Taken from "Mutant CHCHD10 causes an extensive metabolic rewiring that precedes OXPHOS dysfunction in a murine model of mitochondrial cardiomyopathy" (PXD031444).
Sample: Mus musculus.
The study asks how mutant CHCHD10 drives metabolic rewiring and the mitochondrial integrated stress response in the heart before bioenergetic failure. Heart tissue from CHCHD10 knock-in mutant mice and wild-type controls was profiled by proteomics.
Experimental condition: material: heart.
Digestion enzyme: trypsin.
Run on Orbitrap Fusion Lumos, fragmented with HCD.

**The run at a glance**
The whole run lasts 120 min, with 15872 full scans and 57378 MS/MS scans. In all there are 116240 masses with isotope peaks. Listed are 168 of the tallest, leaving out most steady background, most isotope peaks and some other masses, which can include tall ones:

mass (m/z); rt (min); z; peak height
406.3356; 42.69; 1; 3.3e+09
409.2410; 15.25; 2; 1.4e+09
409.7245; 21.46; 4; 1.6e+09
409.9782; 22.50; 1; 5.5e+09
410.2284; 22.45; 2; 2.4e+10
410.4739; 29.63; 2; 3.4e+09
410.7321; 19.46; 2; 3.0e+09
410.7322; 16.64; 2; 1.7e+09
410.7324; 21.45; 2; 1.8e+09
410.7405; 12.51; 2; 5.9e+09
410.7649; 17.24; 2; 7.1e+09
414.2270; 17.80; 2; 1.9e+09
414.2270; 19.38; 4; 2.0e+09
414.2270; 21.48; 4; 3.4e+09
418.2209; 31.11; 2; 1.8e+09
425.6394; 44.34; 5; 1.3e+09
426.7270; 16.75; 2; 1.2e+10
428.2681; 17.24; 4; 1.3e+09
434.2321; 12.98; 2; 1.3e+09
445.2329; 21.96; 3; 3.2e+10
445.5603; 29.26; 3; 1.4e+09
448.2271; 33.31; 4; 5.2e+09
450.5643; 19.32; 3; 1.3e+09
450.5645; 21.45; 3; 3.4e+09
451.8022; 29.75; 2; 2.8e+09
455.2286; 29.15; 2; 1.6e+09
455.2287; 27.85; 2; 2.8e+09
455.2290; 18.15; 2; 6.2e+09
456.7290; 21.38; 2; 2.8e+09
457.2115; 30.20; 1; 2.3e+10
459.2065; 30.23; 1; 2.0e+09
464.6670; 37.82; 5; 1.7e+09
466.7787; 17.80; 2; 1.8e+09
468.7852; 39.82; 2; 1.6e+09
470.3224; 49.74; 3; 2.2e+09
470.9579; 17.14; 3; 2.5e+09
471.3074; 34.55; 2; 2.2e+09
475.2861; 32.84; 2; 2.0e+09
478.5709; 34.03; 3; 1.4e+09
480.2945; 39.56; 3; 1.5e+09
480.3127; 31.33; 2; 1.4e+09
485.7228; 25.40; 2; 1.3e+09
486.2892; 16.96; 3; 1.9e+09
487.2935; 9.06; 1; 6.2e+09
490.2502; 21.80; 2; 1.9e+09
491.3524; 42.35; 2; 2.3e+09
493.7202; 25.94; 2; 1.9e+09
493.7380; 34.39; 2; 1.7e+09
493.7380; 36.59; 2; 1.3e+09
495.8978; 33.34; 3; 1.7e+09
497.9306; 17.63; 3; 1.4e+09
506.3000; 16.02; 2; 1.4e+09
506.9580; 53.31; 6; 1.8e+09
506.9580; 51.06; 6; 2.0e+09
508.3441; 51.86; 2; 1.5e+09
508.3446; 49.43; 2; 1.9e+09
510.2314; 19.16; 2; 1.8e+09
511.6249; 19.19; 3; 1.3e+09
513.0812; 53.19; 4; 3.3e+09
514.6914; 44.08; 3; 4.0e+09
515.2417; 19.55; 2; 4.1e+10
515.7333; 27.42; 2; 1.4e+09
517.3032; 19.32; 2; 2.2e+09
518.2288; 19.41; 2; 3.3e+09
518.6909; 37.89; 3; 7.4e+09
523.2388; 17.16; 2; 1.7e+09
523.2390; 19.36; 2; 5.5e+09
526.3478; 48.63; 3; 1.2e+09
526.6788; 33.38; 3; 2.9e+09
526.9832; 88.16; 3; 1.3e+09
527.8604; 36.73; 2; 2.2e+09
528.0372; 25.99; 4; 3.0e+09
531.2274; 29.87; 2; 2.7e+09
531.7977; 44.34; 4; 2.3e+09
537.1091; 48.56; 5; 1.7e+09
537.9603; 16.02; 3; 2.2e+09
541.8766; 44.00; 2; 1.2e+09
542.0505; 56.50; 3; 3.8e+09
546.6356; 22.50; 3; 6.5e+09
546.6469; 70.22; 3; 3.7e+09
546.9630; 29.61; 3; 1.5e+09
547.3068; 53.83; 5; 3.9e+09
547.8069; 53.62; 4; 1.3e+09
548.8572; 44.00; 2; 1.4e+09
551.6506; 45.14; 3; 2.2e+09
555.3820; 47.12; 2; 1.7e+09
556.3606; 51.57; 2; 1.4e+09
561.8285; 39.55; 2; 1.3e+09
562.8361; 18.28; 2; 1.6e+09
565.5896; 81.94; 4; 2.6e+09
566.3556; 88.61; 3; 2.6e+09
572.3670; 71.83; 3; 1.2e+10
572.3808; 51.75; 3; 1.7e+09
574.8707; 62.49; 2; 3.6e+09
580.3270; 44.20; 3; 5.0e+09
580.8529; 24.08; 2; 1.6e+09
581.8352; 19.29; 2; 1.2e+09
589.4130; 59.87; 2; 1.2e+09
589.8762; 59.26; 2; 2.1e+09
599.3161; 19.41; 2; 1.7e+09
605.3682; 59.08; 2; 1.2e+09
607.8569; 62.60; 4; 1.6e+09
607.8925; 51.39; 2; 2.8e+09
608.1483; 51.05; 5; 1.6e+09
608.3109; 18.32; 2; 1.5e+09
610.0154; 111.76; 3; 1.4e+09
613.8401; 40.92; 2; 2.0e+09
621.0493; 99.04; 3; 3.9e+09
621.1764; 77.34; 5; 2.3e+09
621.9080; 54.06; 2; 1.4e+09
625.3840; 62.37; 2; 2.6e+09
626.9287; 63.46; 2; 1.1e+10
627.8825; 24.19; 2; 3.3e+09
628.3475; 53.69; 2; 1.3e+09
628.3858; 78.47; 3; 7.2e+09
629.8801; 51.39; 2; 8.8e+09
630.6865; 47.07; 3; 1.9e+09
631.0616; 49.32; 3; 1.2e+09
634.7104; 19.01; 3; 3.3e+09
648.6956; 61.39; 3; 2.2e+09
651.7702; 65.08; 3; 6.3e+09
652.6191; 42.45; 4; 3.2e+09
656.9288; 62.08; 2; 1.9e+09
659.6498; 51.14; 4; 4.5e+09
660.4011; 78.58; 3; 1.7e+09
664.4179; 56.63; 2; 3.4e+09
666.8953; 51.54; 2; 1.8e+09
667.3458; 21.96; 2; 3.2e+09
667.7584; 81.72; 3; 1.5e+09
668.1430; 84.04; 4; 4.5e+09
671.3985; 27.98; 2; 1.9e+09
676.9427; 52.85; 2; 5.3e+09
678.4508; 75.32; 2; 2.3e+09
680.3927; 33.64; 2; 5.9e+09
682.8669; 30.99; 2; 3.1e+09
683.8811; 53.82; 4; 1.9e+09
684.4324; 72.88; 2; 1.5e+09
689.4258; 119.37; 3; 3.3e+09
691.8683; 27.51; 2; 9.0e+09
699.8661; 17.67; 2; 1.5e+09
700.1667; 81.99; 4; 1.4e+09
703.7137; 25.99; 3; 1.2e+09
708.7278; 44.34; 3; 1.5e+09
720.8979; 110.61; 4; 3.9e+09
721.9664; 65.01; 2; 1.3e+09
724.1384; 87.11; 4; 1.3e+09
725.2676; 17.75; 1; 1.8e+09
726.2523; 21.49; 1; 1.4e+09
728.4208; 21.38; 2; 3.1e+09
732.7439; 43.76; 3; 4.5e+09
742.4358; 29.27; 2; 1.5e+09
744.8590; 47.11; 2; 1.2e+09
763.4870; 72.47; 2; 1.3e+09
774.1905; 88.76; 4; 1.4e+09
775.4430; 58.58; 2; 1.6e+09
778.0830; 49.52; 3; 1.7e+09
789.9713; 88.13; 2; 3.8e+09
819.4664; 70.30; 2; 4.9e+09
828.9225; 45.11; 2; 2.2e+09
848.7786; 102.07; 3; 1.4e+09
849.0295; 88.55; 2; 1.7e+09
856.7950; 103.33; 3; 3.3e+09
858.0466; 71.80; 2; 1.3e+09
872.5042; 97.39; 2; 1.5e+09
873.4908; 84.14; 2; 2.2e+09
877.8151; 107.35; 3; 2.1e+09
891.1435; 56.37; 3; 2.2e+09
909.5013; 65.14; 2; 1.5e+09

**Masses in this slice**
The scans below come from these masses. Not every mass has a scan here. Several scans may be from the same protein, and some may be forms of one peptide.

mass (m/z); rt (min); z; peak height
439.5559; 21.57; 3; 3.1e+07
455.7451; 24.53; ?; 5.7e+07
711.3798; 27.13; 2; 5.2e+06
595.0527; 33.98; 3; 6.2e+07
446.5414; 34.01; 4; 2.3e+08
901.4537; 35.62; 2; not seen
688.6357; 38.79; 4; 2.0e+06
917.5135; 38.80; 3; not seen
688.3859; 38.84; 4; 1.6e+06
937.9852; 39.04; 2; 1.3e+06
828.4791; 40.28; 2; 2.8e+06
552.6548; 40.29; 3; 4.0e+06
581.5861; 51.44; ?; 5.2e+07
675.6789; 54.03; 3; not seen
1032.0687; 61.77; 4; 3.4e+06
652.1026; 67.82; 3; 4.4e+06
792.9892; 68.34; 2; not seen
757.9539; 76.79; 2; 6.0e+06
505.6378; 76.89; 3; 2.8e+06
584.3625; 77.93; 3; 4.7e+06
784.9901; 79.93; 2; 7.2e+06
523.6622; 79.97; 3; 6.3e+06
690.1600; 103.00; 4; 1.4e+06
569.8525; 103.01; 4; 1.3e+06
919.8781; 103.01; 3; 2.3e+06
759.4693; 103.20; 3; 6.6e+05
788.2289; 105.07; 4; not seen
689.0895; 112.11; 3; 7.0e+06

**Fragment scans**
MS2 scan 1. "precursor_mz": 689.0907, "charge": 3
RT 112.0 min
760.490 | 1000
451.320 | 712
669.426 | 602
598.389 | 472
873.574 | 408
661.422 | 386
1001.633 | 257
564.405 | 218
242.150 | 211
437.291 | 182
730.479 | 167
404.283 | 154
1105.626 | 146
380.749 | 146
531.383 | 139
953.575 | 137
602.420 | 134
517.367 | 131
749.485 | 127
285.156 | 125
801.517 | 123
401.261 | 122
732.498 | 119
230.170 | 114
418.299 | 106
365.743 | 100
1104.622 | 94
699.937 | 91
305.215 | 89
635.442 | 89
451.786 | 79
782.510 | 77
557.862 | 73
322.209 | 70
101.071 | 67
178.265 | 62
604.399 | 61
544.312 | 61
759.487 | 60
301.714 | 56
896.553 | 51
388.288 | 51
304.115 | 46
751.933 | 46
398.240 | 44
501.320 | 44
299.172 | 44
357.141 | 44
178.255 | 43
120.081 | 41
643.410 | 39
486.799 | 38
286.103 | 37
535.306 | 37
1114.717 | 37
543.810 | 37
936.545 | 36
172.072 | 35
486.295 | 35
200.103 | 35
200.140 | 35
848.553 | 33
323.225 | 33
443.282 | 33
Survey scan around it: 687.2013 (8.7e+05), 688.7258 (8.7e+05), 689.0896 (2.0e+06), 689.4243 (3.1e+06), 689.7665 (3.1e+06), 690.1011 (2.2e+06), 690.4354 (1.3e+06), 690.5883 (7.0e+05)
Candidate peptides:
1. [+304.2071]-ILAQATSDLVNAIK[+304.2071] - 99%
Source protein: Talin-1 (Tln1, P26039)
Ion assignments:
101.071,immonium Q
285.156,internal-VNA
286.103,internal-TSD-H2O
299.172,internal-NAI
304.115,internal-TSD
305.215,intact tag
398.240,internal-LVNA
418.299,b1
451.320,y1
531.383,b2
564.405,y2
602.420,b3
635.442,y3
730.479,b4
749.485,y4
801.517,b5
848.553,y5
1104.622,b8
Another precursor seems to contribute: [+304.2071]-VISGVLQLGNIAFK[+304.2071]/3 at m/z 689.77, with b2 517.367, y2 598.389, b3 604.399, b4 661.422, y3 669.426, b5 760.490, y4 782.510, b6 873.574, y5 896.553, y6 953.575, b7 1001.633, b8 1114.717

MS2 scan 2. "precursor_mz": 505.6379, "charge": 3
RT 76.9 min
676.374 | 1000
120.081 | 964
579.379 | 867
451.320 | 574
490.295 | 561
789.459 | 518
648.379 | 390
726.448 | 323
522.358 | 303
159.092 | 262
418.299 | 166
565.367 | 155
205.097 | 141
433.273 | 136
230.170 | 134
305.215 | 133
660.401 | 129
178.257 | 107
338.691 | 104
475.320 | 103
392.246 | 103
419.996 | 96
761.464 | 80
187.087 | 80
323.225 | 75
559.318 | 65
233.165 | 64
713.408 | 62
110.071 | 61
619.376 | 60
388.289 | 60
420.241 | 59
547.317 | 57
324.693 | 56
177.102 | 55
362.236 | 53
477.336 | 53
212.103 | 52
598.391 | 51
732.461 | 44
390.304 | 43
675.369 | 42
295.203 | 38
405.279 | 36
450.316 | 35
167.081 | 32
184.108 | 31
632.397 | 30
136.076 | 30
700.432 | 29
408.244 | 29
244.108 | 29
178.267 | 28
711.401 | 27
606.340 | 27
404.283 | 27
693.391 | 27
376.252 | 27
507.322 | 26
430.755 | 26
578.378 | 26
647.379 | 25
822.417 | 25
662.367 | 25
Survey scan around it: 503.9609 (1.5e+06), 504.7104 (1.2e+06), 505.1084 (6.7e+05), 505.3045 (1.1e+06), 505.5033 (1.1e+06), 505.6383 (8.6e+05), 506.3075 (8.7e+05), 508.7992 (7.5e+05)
Candidate peptides:
1. [+304.2071]-GAGWLFGAK[+304.2071] - 99%
Source protein: Serine/threonine-protein phosphatase 6 catalytic subunit (Ppp6c, Q9CQR6)
Ion assignments:
120.081,immonium F
159.092,immonium W
177.102,internal-FG-CO
205.097,internal-FG
244.108,internal-GW
305.215,intact tag
362.236,b1
405.279,a2
433.273,b2
451.320,y1
490.295,b3
522.358,y2
579.379,y3
648.379,a4
676.374,b4
726.448,y4
761.464,a5
789.459,b5

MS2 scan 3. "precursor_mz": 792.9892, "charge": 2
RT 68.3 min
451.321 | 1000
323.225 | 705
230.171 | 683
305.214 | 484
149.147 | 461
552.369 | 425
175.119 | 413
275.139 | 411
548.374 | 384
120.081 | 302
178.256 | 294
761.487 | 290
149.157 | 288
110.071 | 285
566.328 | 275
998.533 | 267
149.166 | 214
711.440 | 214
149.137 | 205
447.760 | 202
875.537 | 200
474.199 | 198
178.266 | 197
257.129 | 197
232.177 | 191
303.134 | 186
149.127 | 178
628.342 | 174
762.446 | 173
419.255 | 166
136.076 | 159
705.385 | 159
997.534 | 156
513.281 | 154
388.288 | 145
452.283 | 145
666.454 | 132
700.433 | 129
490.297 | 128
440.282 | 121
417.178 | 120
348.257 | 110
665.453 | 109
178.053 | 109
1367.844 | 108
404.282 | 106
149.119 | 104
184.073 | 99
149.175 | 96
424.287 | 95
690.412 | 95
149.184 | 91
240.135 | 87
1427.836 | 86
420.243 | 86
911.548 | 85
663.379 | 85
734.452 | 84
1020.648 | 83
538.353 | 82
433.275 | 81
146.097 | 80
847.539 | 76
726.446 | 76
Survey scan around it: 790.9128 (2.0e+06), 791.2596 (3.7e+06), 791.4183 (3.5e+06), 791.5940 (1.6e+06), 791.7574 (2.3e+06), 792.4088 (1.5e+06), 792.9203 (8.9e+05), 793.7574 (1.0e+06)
Candidate peptides:
1. [+304.2071]-NALSLAM[+15.9949]LK[+304.2071] - 90%
Source protein: Enoyl-CoA hydratase domain-containing protein 3, mitochondrial (Echdc3, Q9D7J9)
Ion assignments:
305.214,intact tag
419.255,b1
451.321,y1
490.297,b2
690.412,b4
711.440,y3

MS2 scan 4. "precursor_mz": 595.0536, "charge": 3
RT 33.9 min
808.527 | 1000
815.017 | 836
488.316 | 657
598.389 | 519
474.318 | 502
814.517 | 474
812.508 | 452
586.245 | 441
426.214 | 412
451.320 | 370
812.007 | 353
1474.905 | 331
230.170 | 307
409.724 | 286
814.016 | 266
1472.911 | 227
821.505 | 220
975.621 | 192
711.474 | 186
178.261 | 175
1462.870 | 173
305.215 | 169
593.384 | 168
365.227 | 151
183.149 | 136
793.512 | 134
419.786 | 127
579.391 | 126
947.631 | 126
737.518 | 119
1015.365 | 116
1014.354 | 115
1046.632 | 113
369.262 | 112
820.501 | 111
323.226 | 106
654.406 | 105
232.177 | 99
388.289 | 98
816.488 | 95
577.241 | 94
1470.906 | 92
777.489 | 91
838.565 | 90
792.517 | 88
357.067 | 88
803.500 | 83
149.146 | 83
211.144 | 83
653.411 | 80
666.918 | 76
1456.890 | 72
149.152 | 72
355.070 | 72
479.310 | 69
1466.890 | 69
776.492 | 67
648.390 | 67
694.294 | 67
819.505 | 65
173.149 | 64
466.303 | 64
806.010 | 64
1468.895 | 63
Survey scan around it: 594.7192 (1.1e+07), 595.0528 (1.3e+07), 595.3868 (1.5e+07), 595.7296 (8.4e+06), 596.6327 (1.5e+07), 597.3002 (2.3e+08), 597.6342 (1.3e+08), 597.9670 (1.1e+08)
Candidate peptides:
1. [+304.2071]-K[+304.2071]THPLFK[+304.2071] - 99%
Source protein: Cytochrome b (Mt-Cyb, P00158)
Ion assignments:
305.215,intact tag
369.262,b1(2+)
419.786,b2(2+)
451.320,y1
479.310,b3-H2O(2+)
488.316,b3(2+)
593.384,b5(2+)
598.389,y2
666.918,b6(2+)
711.474,y3
737.518,b1
808.527,y4
838.565,b2
947.631,a3
975.621,b3
1046.632,y6

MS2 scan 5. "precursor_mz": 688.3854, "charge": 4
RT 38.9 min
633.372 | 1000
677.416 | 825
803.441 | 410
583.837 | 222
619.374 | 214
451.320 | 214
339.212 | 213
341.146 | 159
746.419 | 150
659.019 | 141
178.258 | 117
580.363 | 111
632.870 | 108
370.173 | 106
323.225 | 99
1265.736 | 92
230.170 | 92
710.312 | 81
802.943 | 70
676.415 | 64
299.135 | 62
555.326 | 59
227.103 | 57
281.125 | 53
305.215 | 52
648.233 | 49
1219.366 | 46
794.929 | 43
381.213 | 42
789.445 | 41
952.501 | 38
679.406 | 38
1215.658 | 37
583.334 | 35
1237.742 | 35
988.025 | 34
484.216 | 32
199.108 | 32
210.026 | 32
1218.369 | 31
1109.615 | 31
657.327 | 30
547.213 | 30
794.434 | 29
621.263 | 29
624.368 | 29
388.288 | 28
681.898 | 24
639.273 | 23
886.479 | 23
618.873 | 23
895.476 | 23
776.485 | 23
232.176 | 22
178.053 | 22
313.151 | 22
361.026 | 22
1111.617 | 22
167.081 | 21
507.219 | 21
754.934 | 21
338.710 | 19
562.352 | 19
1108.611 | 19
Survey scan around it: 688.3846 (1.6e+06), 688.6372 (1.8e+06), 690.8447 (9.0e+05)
Candidate peptides:
1. [+304.2071]-EK[+304.2071]NEGVPENPSNAVPEK[+304.2071] - 99%
Source protein: Small ribosomal subunit protein uS15m (Mrps15, Q9DC71)
Ion assignments:
199.108,internal-PE-CO
227.103,internal-PE
281.125,internal-NPS-H2O
299.135,internal-NPS
305.215,intact tag
339.212,y3(2+)
341.146,internal-PEN
370.173,internal-PSNA
451.320,y1
555.326,b4(2+)
562.352,y2-H2O
580.363,y2
583.837,b5(2+)
624.368,b6-H2O(2+)
633.372,b6(2+)
639.273,internal-PENPSN
677.416,y3
681.898,b7(2+)
746.419,b8(2+)
776.485,y4
794.434,b9-H2O(2+)
794.929,b9-NH3(2+)
803.441,b9(2+)
886.479,b11-H2O(2+)
895.476,b11(2+)
952.501,b12(2+)
988.025,b13(2+)
1237.742,a6
1265.736,b6

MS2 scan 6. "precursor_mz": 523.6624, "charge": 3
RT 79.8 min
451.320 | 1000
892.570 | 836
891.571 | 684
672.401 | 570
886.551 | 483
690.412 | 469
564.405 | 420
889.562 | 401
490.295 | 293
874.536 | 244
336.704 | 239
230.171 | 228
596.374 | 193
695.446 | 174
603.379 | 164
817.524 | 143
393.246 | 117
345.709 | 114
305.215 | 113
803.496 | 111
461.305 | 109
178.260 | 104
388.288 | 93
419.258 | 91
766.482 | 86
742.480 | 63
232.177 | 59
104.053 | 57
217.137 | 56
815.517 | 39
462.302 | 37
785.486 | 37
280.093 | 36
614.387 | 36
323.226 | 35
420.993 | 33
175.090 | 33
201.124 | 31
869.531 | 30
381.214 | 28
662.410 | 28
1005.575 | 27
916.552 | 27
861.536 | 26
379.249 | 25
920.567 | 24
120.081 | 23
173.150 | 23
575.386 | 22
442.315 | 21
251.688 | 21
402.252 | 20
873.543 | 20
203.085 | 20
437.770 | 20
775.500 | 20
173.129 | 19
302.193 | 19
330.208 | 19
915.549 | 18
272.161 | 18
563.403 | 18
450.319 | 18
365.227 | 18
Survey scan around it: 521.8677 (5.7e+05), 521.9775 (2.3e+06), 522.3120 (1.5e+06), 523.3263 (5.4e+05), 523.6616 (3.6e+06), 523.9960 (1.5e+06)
Compared with scan 3, the neutral mass is about 16.00 Da lighter. Shared peaks include that scan's b1, b2, b4 and y1. Moved by the same mass: scan 3's y3 to 695.446.
Candidate peptides:
1. [+304.2071]-NALSLAMLK[+304.2071] - 99%
Source protein: Enoyl-CoA hydratase domain-containing protein 3, mitochondrial (Echdc3, Q9D7J9)
Ion assignments:
104.053,immonium M
173.129,internal-LS-CO
175.090,internal-AM-CO
201.124,internal-LS
203.085,internal-AM
272.161,internal-ALS
305.215,intact tag
419.258,b1
451.320,y1
462.302,a2
490.295,b2
564.405,y2
575.386,a3
603.379,b3
672.401,b4-H2O
690.412,b4
695.446,y3
766.482,y4
775.500,a5
785.486,b5-H2O
803.496,b5
874.536,b6
1005.575,b7

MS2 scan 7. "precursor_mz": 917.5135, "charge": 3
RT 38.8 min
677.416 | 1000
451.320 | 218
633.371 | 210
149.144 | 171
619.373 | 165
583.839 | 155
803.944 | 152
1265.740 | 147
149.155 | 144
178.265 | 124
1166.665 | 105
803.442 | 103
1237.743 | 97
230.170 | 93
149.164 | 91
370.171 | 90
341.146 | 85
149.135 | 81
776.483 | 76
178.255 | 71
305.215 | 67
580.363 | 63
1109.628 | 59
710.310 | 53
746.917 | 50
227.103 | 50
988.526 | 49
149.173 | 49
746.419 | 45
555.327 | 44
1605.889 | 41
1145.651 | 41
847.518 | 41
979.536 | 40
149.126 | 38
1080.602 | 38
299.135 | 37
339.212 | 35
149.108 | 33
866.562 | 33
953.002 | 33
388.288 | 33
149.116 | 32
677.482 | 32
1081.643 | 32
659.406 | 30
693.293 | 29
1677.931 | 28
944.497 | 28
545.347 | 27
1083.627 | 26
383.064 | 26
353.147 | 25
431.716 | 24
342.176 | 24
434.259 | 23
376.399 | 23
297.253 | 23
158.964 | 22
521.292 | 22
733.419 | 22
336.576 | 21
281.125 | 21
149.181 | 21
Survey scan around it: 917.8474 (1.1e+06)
Same neutral mass as scan 5, at another charge and at about the same time. Recurring here: scan 5's b6(2+), b8(2+), b9(2+), y1, y2, y3, y3(2+) and y4.
Candidate peptides:
1. [+304.2071]-EK[+304.2071]NEGVPENPSNAVPEK[+304.2071] - 99%
Source protein: Small ribosomal subunit protein uS15m (Mrps15, Q9DC71)
Ion assignments:
227.103,internal-PE
281.125,internal-NPS-H2O
299.135,internal-NPS
305.215,intact tag
339.212,y3(2+)
341.146,internal-PEN
370.171,internal-PSNA
434.259,b1
451.320,y1
555.327,b4(2+)
580.363,y2
583.839,b5(2+)
633.371,b6(2+)
659.406,y3-H2O
677.416,y3
733.419,internal-K[+304.2071]NEG
746.419,b8(2+)
746.917,b8(2+) 13C
776.483,y4
803.442,b9(2+)
803.944,b9(2+) 13C
847.518,y5
866.562,b2
1145.651,y8
1166.665,b5
1237.743,a6
1265.740,b6
1605.889,b9

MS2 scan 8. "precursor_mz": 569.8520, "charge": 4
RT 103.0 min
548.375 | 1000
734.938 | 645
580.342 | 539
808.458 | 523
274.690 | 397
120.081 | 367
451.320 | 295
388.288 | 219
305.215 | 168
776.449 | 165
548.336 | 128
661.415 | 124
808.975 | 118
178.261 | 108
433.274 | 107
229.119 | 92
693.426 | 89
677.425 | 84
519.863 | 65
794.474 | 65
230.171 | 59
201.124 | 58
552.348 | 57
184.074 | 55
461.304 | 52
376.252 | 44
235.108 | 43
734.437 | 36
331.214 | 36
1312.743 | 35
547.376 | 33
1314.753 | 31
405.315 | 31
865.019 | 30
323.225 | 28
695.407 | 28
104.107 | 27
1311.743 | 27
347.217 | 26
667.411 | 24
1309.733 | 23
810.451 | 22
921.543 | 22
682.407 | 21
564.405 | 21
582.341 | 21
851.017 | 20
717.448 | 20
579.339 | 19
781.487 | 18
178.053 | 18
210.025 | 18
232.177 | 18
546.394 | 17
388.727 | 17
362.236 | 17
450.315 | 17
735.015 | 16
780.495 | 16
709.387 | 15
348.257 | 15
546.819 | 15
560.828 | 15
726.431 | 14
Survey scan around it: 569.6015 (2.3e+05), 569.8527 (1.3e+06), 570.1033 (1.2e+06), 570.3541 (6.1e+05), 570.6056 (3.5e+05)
Candidate peptides:
1. [+304.2071]-AGFLDLK[+304.2071]DFLPK[+304.2071] - 99%
Source protein: Talin-1 (Tln1, P26039)
Ion assignments:
120.081,immonium F
201.124,internal-LD-CO
229.119,internal-LD
274.690,y2(2+)
305.215,intact tag
348.257,a1
376.252,b1
433.274,b2
451.320,y1
546.394,internal-LK[+304.2071]
548.336,internal-K[+304.2071]D
548.375,y2
552.348,a3
580.342,b3
677.425,b7(2+)
693.426,b4
695.407,internal-K[+304.2071]DF
726.431,b8-NH3(2+)
734.938,b8(2+)
776.449,internal-DLK[+304.2071]D
808.458,b5
865.019,b10(2+)
921.543,b6

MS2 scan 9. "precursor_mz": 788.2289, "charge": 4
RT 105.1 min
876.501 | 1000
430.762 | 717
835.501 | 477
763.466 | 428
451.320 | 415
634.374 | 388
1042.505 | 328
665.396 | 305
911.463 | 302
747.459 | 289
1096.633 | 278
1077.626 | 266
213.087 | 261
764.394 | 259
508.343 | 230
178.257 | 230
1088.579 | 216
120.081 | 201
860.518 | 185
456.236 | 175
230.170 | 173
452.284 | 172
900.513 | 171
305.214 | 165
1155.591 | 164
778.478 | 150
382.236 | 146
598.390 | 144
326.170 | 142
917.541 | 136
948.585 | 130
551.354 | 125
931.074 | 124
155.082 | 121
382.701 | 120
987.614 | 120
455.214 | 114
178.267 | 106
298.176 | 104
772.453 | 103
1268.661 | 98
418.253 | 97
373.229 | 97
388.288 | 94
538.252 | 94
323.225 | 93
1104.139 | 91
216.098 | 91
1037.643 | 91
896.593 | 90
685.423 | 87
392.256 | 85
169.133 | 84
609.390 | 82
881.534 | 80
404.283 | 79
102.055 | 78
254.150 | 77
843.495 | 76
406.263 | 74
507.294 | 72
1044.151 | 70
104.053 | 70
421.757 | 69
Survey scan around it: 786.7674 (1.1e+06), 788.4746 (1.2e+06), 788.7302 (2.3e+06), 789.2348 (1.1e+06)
Candidate peptides:
1. [+304.2071]-FVNLGIEPPK[+304.2071]GVLLFGPPGTGK[+304.2071] - 99%
Source protein: 26S proteasome regulatory subunit 7 (Psmc2, P46471)
Ion assignments:
102.055,immonium E
120.081,immonium F
155.082,internal-GP
216.098,internal-GTG
305.214,intact tag
373.229,y5-H2O(2+)
382.236,y5(2+)
421.757,y6-H2O(2+)
430.762,y6(2+)
451.320,y1
452.284,b1
508.343,y2
551.354,b2
609.390,y3
665.396,b3
763.466,y5
778.478,b4
835.501,b5
843.495,y6-NH3
860.518,y6
896.593,internal-PPK[+304.2071]GVL
900.513,y7-NH3
917.541,y7
948.585,b6
1077.626,b7

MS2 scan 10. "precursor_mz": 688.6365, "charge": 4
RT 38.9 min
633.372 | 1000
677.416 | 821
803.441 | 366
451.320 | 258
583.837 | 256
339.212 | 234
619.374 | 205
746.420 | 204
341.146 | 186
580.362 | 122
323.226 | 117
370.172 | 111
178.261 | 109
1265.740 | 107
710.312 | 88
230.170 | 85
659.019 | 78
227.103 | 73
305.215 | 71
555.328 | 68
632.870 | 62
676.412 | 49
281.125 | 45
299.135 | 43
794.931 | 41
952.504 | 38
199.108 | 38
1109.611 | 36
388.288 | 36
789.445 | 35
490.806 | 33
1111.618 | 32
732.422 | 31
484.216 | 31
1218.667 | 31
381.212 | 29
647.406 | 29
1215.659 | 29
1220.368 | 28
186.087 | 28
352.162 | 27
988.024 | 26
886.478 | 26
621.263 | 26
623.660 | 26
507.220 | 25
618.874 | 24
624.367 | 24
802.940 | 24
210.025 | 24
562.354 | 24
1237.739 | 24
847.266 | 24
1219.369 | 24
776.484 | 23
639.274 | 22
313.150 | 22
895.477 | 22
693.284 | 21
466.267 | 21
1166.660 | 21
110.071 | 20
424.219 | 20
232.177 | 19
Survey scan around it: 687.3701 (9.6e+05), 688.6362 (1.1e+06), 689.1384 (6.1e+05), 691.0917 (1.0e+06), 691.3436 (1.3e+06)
Candidate peptides:
1. [+304.2071]-EK[+304.2071]NEGVPENPSNAVPEK[+304.2071] via the M+1 peak - 99%
Source protein: Small ribosomal subunit protein uS15m (Mrps15, Q9DC71)
Ion assignments:
186.087,internal-NA
199.108,internal-PE-CO
227.103,internal-PE
281.125,internal-NPS-H2O
299.135,internal-NPS
305.215,intact tag
339.212,y3(2+)
341.146,internal-PEN
370.172,internal-PSNA
451.320,y1
490.806,b3(2+)
555.328,b4(2+)
562.354,y2-H2O
580.362,y2
583.837,b5(2+)
624.367,b6-H2O(2+)
633.372,b6(2+)
639.274,internal-PENPSN
677.416,y3
746.420,b8(2+)
776.484,y4
794.931,b9-NH3(2+)
803.441,b9(2+)
886.478,b11-H2O(2+)
895.477,b11(2+)
952.504,b12(2+)
988.024,b13(2+)
1166.660,b5
1237.739,a6
1265.740,b6

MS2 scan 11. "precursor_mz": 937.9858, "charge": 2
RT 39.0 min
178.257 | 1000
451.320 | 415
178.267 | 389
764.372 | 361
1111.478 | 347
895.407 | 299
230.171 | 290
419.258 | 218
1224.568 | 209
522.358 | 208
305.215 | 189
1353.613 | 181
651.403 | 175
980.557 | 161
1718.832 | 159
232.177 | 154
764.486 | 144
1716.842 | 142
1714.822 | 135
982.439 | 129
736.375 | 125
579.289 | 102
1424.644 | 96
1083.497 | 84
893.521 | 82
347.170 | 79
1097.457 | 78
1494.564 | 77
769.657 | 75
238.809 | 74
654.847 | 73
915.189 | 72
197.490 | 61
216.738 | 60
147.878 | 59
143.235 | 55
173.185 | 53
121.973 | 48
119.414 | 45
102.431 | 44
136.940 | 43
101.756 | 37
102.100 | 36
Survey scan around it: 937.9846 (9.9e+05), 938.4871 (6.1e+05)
Candidate peptides:
1. [+304.2071]-NC[+57.0215]GQMSEIEAK[+304.2071] - 99%
Source protein: Talin-1 (Tln1, P26039)
Ion assignments:
305.215,intact tag
419.258,b1
451.320,y1
522.358,y2
579.289,b2
651.403,y3
736.375,a4
764.372,b4
764.486,y4
893.521,y5
895.407,b5
980.557,y6
982.439,b6
1111.478,b7
1224.568,b8
1353.613,b9
1424.644,b10

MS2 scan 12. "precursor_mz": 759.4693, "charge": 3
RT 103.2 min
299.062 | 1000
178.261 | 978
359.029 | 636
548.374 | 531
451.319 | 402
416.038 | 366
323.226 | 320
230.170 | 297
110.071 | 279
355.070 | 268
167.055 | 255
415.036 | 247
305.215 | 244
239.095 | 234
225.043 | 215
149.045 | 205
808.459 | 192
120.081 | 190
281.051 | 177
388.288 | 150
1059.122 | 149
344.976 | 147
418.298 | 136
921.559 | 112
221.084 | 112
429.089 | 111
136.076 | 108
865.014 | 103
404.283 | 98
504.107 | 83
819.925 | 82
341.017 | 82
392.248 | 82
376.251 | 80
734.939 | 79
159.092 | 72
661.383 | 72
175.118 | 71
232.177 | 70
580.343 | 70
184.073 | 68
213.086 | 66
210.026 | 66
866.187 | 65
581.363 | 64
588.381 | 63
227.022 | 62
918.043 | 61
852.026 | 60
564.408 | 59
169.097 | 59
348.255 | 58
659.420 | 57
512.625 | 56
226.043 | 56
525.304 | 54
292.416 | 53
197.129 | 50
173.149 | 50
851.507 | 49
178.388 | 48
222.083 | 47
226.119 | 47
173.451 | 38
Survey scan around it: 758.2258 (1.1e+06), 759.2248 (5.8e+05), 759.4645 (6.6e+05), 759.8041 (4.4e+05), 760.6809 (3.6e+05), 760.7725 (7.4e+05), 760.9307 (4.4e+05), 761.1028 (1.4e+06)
Same neutral mass as scan 8, at another charge and at about the same time. The peaks in common include that scan's b1, b3, b5, b8(2+), b10(2+), y1 and y2.
Candidate peptides:
1. [+304.2071]-AGFLDLK[+304.2071]DFLPK[+304.2071] - 98%
Source protein: Talin-1 (Tln1, P26039)
Ion assignments:
120.081,immonium F
305.215,intact tag
348.255,a1
376.251,b1
451.319,y1
548.374,y2
580.343,b3
734.939,b8(2+)
808.459,b5
865.014,b10(2+)

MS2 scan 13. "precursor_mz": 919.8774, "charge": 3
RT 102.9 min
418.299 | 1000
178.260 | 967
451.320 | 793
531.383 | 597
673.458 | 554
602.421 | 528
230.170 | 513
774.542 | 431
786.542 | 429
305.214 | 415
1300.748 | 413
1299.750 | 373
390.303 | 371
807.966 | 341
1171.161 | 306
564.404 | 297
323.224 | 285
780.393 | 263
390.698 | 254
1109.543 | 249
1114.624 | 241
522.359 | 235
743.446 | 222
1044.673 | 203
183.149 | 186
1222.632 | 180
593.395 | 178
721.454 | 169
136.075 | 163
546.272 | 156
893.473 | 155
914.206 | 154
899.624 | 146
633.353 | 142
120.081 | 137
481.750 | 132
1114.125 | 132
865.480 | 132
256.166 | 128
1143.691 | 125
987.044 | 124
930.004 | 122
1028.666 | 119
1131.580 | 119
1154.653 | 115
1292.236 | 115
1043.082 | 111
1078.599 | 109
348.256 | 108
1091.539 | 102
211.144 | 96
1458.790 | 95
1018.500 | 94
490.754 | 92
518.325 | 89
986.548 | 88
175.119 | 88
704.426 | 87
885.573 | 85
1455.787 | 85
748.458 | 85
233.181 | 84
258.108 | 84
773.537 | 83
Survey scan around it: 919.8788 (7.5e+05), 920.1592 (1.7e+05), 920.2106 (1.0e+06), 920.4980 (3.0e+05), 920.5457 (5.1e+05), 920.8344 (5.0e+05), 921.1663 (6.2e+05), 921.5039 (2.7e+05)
Candidate peptides:
1. [+304.2071]-LLAALLEDEGGNGRPLLQAAK[+304.2071] - 99%
Source protein: Talin-1 (Tln1, P26039)
Ion assignments:
183.149,internal-PL-CO
211.144,internal-PL
256.166,internal-LAA
305.214,intact tag
390.303,a1
418.299,b1
451.320,y1
522.359,y2
531.383,b2
593.395,y3
602.421,b3
673.458,b4
704.426,y4-NH3
721.454,y4
743.446,y12(2+)
786.542,b5
807.966,y13(2+)
865.480,y14(2+)
899.624,b6
914.206,precursor-NH3(3+)
930.004,y15(2+)
986.548,y16(2+)
987.044,y16(2+) 13C
1028.666,b7
1043.082,y17(2+)
1044.673,y7
1078.599,y18(2+)
1114.125,y19(2+)
1114.624,y19(2+) 13C
1143.691,b8
Another precursor seems to contribute: [+304.2071]-NVDM[+15.9949]LSELVQEYDEPILK[+304.2071]/3 at m/z 920.50, with b2 518.325, y2 564.404, b3 633.353, y4 774.542, b4 780.393, b5 893.473, b7 1109.543, b8 1222.632

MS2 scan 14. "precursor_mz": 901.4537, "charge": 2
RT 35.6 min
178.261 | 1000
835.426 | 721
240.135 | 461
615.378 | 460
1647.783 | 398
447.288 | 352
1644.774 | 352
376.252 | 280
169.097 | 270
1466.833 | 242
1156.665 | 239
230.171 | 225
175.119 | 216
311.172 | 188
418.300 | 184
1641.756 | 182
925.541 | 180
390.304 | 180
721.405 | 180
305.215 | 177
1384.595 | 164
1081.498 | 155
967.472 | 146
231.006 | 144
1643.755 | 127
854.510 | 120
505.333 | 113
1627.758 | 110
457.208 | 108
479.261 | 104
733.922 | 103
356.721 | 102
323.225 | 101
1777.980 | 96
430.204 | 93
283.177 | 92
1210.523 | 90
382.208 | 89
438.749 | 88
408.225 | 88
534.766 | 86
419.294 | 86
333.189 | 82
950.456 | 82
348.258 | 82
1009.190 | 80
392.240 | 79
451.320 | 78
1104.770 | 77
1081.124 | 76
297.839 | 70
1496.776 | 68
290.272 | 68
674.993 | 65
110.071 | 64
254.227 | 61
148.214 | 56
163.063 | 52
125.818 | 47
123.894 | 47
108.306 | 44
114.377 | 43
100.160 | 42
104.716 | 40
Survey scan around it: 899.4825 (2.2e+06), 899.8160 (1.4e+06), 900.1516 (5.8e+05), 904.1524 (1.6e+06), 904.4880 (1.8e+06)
Candidate peptides:
1. [+304.2071]-LSSEMN[+0.9840]TSTVNSAR - 99%
Source protein: Lamin-B1 (Lmnb1, P14733)
Ion assignments:
175.119,y1
305.215,intact tag
333.189,y3
390.304,a1
418.300,b1
430.204,y4-NH3
505.333,b2
721.405,b4
835.426,y8
950.456,y9
967.472,b6
1081.498,y10
1210.523,y11
1384.595,y13
1627.758,b13

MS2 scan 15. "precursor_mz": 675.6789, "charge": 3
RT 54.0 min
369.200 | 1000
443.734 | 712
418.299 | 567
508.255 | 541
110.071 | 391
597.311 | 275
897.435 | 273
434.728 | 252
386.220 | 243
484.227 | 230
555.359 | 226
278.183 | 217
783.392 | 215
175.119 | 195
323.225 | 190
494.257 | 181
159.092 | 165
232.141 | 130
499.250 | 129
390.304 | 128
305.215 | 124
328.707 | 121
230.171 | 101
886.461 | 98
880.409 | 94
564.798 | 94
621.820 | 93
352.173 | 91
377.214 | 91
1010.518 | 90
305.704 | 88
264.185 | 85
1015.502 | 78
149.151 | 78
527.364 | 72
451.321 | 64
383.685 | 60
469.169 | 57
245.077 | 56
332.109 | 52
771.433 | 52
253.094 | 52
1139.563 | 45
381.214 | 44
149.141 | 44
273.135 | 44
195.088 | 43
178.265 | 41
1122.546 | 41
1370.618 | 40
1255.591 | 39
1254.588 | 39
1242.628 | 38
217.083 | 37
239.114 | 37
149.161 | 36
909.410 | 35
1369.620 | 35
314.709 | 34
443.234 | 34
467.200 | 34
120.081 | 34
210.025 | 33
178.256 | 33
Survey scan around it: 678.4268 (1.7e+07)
Candidate peptides:
1. [+304.2071]-LHTDDELNWLDHGR - 99%
Source protein: Talin-1 (Tln1, P26039)
Ion assignments:
110.071,immonium H
159.092,immonium W
175.119,y1
195.088,internal-HG
217.083,internal-TD
232.141,y2
239.114,internal-HT
245.077,internal-DE
253.094,internal-DH
278.183,b2(2+)
305.215,intact tag
328.707,b3(2+)
332.109,internal-TDD
352.173,y3-NH3
369.200,y3
377.214,b4-H2O(2+)
383.685,y6-NH3(2+)
386.220,b4(2+)
390.304,a1
418.299,b1
434.728,b5-H2O(2+)
443.734,b5(2+)
467.200,y4-NH3
469.169,internal-HTDD
484.227,y4
499.250,b6-H2O(2+)
508.255,b6(2+)
527.364,a2
555.359,b2
564.798,b7(2+)
597.311,y5
621.820,b8(2+)
771.433,b4
783.392,y6
880.409,y7-NH3
886.461,b5
897.435,y7
1010.518,y8
1015.502,b6
1139.563,y9
1242.628,b8
1254.588,y10
1255.591,y10 13C
1369.620,y11
1370.618,y11 13C

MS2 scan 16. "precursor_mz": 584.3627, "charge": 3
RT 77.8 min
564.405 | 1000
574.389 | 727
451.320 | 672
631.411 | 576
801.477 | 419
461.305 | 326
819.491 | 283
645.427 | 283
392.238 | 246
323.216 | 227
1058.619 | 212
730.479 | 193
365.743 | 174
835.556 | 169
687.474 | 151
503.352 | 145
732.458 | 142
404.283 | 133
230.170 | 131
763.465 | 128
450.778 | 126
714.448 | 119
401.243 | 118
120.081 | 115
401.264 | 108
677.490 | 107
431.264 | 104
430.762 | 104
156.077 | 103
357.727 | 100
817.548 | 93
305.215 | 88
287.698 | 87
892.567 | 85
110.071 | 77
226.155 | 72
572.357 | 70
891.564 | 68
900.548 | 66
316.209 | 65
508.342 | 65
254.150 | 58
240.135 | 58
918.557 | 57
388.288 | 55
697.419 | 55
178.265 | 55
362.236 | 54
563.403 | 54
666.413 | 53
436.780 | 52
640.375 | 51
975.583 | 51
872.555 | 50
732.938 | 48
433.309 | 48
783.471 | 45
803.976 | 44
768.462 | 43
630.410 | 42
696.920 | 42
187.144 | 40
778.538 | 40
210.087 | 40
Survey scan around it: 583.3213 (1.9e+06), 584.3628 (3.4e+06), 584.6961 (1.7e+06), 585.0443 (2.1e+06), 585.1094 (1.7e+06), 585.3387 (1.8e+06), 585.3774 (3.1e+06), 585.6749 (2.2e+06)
Against scan 9, the neutral mass is about 1398.82 Da lighter. Recurring here: scan 9's y1, y2, y5 and y6(2+).
Candidate peptides:
1. [+304.2071]-GVLLFGPPGTGK[+304.2071] - 99%
Source protein: 26S proteasome regulatory subunit 7 (Psmc2, P46471)
Ion assignments:
120.081,immonium F
305.215,intact tag
362.236,b1
430.762,y6(2+)
431.264,internal-LLFG
433.309,a2
451.320,y1
461.305,b2
508.342,y2
574.389,b3
666.413,y4
687.474,b4
763.465,y5
891.564,b6

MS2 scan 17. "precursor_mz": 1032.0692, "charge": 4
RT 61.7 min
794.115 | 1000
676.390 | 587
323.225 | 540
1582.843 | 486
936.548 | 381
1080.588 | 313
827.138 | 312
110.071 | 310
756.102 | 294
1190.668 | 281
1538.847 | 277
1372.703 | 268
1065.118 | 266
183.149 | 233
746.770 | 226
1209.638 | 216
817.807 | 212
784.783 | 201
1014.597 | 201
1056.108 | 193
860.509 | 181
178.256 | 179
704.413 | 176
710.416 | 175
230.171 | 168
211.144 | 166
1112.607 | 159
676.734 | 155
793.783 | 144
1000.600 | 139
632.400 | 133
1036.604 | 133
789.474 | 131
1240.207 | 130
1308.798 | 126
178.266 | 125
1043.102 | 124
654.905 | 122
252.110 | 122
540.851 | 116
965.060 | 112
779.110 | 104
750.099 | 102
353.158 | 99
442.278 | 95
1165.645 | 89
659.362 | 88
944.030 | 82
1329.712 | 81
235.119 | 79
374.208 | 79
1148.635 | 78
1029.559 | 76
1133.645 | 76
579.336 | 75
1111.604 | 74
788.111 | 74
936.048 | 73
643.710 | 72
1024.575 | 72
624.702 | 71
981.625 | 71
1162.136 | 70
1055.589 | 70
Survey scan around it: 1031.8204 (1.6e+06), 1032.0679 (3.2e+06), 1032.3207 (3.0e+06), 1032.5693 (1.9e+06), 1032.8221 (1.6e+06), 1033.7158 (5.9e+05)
Candidate peptides: unassigned

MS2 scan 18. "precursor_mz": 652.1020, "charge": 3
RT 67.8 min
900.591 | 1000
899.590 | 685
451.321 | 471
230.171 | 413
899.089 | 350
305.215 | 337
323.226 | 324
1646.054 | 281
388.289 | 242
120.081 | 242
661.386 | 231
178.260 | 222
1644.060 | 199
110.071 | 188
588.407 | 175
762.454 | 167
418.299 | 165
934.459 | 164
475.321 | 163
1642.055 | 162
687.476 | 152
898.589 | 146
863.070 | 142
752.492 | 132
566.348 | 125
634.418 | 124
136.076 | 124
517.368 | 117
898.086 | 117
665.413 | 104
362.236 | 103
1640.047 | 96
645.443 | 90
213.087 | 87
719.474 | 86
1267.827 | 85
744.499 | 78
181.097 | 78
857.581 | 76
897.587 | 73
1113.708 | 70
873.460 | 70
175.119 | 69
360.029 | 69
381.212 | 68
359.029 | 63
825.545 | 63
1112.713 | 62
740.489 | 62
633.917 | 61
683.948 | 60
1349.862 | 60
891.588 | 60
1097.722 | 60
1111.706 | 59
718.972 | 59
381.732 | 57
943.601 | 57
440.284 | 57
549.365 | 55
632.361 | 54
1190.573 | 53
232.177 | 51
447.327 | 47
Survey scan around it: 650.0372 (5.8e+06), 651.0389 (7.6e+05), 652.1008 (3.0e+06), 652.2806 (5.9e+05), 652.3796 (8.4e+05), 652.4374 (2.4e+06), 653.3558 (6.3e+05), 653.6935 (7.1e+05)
Candidate peptides:
1. [+304.2071]-GILVGIK[+304.2071]VDK[+304.2071] - 99%
Source protein: Fructose-bisphosphate aldolase C (Aldoc, P05063)
Ion assignments:
305.215,intact tag
362.236,b1
447.327,a2
451.321,y1
475.321,b2
549.365,y4(2+)
566.348,y2
588.407,b3
634.418,y6(2+)
645.443,b7(2+)
665.413,y3
683.948,y7(2+)
687.476,b4
740.489,y8(2+)
744.499,b5
752.492,b9(2+)
857.581,b6
1097.722,y4
1267.827,y6
1349.862,y7-NH3

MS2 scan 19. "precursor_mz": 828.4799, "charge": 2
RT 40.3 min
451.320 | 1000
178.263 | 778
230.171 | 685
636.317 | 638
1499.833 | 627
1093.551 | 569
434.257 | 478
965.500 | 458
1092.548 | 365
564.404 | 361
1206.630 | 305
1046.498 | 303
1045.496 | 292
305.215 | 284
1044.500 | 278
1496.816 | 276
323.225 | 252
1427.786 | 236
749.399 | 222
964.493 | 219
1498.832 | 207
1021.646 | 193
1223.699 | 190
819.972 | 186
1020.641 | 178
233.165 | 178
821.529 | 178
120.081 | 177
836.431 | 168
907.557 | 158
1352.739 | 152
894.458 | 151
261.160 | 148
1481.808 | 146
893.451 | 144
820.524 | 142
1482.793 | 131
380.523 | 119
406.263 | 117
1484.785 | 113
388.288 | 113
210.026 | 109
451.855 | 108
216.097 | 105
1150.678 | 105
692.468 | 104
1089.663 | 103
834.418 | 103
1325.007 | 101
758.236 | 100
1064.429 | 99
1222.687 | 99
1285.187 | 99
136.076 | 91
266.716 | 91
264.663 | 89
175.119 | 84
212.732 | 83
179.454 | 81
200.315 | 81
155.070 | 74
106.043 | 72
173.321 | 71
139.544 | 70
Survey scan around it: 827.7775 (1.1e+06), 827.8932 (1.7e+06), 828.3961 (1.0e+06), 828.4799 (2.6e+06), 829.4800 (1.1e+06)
Candidate peptides:
1. [+304.2071]-ESDLSGAQIK[+304.2071] - 99%
Source protein: Lamin-B1 (Lmnb1, P14733)
Ion assignments:
216.097,internal-SGA
305.215,intact tag
406.263,a1
434.257,b1
451.320,y1
564.404,y2
636.317,b3
692.468,y3
749.399,b4
819.972,precursor-NH3(2+)
820.524,y5
836.431,b5
893.451,b6
894.458,b6 13C
907.557,y6
964.493,b7
1020.641,y7
1021.646,y7 13C
1092.548,b8
1222.687,y9

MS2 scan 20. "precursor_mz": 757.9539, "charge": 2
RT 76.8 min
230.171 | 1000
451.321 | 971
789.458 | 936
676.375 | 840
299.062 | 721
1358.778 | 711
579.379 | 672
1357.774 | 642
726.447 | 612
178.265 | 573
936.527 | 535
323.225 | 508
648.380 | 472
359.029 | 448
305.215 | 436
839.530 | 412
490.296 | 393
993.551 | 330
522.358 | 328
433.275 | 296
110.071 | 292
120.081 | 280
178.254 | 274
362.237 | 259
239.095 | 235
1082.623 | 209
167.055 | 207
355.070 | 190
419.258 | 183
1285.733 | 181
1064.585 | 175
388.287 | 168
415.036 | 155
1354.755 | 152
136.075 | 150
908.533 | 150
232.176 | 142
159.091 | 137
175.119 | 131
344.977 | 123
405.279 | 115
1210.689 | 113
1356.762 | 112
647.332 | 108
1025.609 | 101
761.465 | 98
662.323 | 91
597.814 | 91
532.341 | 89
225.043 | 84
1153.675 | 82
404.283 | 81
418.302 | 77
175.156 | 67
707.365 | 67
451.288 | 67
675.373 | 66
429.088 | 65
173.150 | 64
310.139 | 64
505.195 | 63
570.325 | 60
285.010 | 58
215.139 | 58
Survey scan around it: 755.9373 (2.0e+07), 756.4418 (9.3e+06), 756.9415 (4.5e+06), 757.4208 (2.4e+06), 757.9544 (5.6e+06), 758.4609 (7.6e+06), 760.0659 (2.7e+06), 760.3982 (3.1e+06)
Same neutral mass as scan 2, at another charge and at about the same time. The peaks in common include scan 2's b2, b3, b4, b5, y1, y2, y3 and y4.
Candidate peptides:
1. [+304.2071]-GAGWLFGAK[+304.2071] - 99%
Source protein: Serine/threonine-protein phosphatase 6 catalytic subunit (Ppp6c, Q9CQR6)
Ion assignments:
120.081,immonium F
159.091,immonium W
305.215,intact tag
362.237,b1
405.279,a2
433.275,b2
451.321,y1
490.296,b3
522.358,y2
579.379,y3
648.380,a4
676.375,b4
726.447,y4
761.465,a5
789.458,b5
839.530,y5
908.533,a6
936.527,b6
993.551,b7
1025.609,y6
1064.585,b8
1082.623,y7
1153.675,y8

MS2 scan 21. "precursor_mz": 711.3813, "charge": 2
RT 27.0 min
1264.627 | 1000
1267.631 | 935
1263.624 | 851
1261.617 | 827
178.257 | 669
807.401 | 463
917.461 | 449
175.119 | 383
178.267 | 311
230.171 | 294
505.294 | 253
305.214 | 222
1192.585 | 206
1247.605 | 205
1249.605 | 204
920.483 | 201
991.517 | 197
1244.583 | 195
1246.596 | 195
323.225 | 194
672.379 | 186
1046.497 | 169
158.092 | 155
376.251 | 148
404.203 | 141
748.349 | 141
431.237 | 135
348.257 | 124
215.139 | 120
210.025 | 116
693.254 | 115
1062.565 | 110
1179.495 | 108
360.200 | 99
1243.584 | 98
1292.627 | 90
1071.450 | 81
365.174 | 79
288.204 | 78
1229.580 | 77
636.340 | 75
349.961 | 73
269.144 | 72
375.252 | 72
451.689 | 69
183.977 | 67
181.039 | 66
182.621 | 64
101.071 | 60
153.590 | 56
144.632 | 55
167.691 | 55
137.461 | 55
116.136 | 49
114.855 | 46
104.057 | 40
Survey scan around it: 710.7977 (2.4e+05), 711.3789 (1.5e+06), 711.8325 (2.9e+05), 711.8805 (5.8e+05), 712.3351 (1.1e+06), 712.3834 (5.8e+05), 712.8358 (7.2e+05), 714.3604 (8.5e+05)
Candidate peptides:
1. [+304.2071]-AEMNGLAAQGR - 99%
Source protein: Fructose-bisphosphate aldolase C (Aldoc, P05063)
Ion assignments:
101.071,immonium Q
158.092,y1-NH3
175.119,y1
305.214,intact tag
348.257,a1
360.200,y3
376.251,b1
431.237,y4
505.294,b2
636.340,b3
672.379,y7
807.401,b5
917.461,y9
920.483,b6
991.517,b7
1046.497,y10
1062.565,b8

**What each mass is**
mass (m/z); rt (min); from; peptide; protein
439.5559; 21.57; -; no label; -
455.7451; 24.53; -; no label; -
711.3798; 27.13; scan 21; [+304.2071]-AEMNGLAAQGR; Aldoc
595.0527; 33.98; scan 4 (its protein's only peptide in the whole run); [+304.2071]-K[+304.2071]THPLFK[+304.2071]; Mt-Cyb (rests on one peptide)
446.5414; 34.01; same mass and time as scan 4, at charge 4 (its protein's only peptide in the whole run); [+304.2071]-K[+304.2071]THPLFK[+304.2071]; Mt-Cyb (rests on one peptide)
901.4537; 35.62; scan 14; [+304.2071]-LSSEMN[+0.9840]TSTVNSAR; Lmnb1
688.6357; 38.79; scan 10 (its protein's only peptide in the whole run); [+304.2071]-EK[+304.2071]NEGVPENPSNAVPEK[+304.2071] via the M+1 peak; Mrps15 (rests on one peptide)
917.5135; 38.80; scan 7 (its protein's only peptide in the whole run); [+304.2071]-EK[+304.2071]NEGVPENPSNAVPEK[+304.2071]; Mrps15 (rests on one peptide)
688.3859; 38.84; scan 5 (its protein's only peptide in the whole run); [+304.2071]-EK[+304.2071]NEGVPENPSNAVPEK[+304.2071]; Mrps15 (rests on one peptide)
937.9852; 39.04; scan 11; [+304.2071]-NC[+57.0215]GQMSEIEAK[+304.2071]; Tln1
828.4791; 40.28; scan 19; [+304.2071]-ESDLSGAQIK[+304.2071]; Lmnb1
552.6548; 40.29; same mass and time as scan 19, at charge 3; [+304.2071]-ESDLSGAQIK[+304.2071]; Lmnb1
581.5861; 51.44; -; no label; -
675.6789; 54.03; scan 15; [+304.2071]-LHTDDELNWLDHGR; Tln1
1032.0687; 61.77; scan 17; no label; -
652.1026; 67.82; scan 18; [+304.2071]-GILVGIK[+304.2071]VDK[+304.2071]; Aldoc
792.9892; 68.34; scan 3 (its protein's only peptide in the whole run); [+304.2071]-NALSLAM[+15.9949]LK[+304.2071]; Echdc3 (rests on one peptide)
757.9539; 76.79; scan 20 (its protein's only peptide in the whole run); [+304.2071]-GAGWLFGAK[+304.2071]; Ppp6c (rests on one peptide)
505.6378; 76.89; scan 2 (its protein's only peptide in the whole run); [+304.2071]-GAGWLFGAK[+304.2071]; Ppp6c (rests on one peptide)
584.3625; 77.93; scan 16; [+304.2071]-GVLLFGPPGTGK[+304.2071]; Psmc2
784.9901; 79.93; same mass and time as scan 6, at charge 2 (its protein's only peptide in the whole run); [+304.2071]-NALSLAMLK[+304.2071]; Echdc3 (rests on one peptide)
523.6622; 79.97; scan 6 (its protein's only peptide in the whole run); [+304.2071]-NALSLAMLK[+304.2071]; Echdc3 (rests on one peptide)
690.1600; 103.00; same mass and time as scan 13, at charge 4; [+304.2071]-LLAALLEDEGGNGRPLLQAAK[+304.2071]; Tln1
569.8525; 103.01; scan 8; [+304.2071]-AGFLDLK[+304.2071]DFLPK[+304.2071]; Tln1
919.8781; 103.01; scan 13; [+304.2071]-LLAALLEDEGGNGRPLLQAAK[+304.2071]; Tln1
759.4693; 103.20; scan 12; [+304.2071]-AGFLDLK[+304.2071]DFLPK[+304.2071]; Tln1
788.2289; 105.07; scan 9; [+304.2071]-FVNLGIEPPK[+304.2071]GVLLFGPPGTGK[+304.2071]; Psmc2
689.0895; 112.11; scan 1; [+304.2071]-ILAQATSDLVNAIK[+304.2071]; Tln1

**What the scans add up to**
- Scans 1, 8, 11, 12, 13 and 15: 5 peptides of Talin-1 (Tln1, P26039). These scans cover residues 165-178, 257-268, 285-295, 593-613 and 828-841 of its 2541 residues.
- Scans 9 and 16: 2 peptides of 26S proteasome regulatory subunit 7 (Psmc2, P46471). These scans cover residues 201-222 of its 433 residues.
- Scans 14 and 19: 2 peptides of Lamin-B1 (Lmnb1, P14733). These scans cover residues 126-135 and 278-291 of its 588 residues.
- Scans 18 and 21: 2 peptides of Fructose-bisphosphate aldolase C (Aldoc, P05063). These scans cover residues 102-111 and 332-342 of its 363 residues.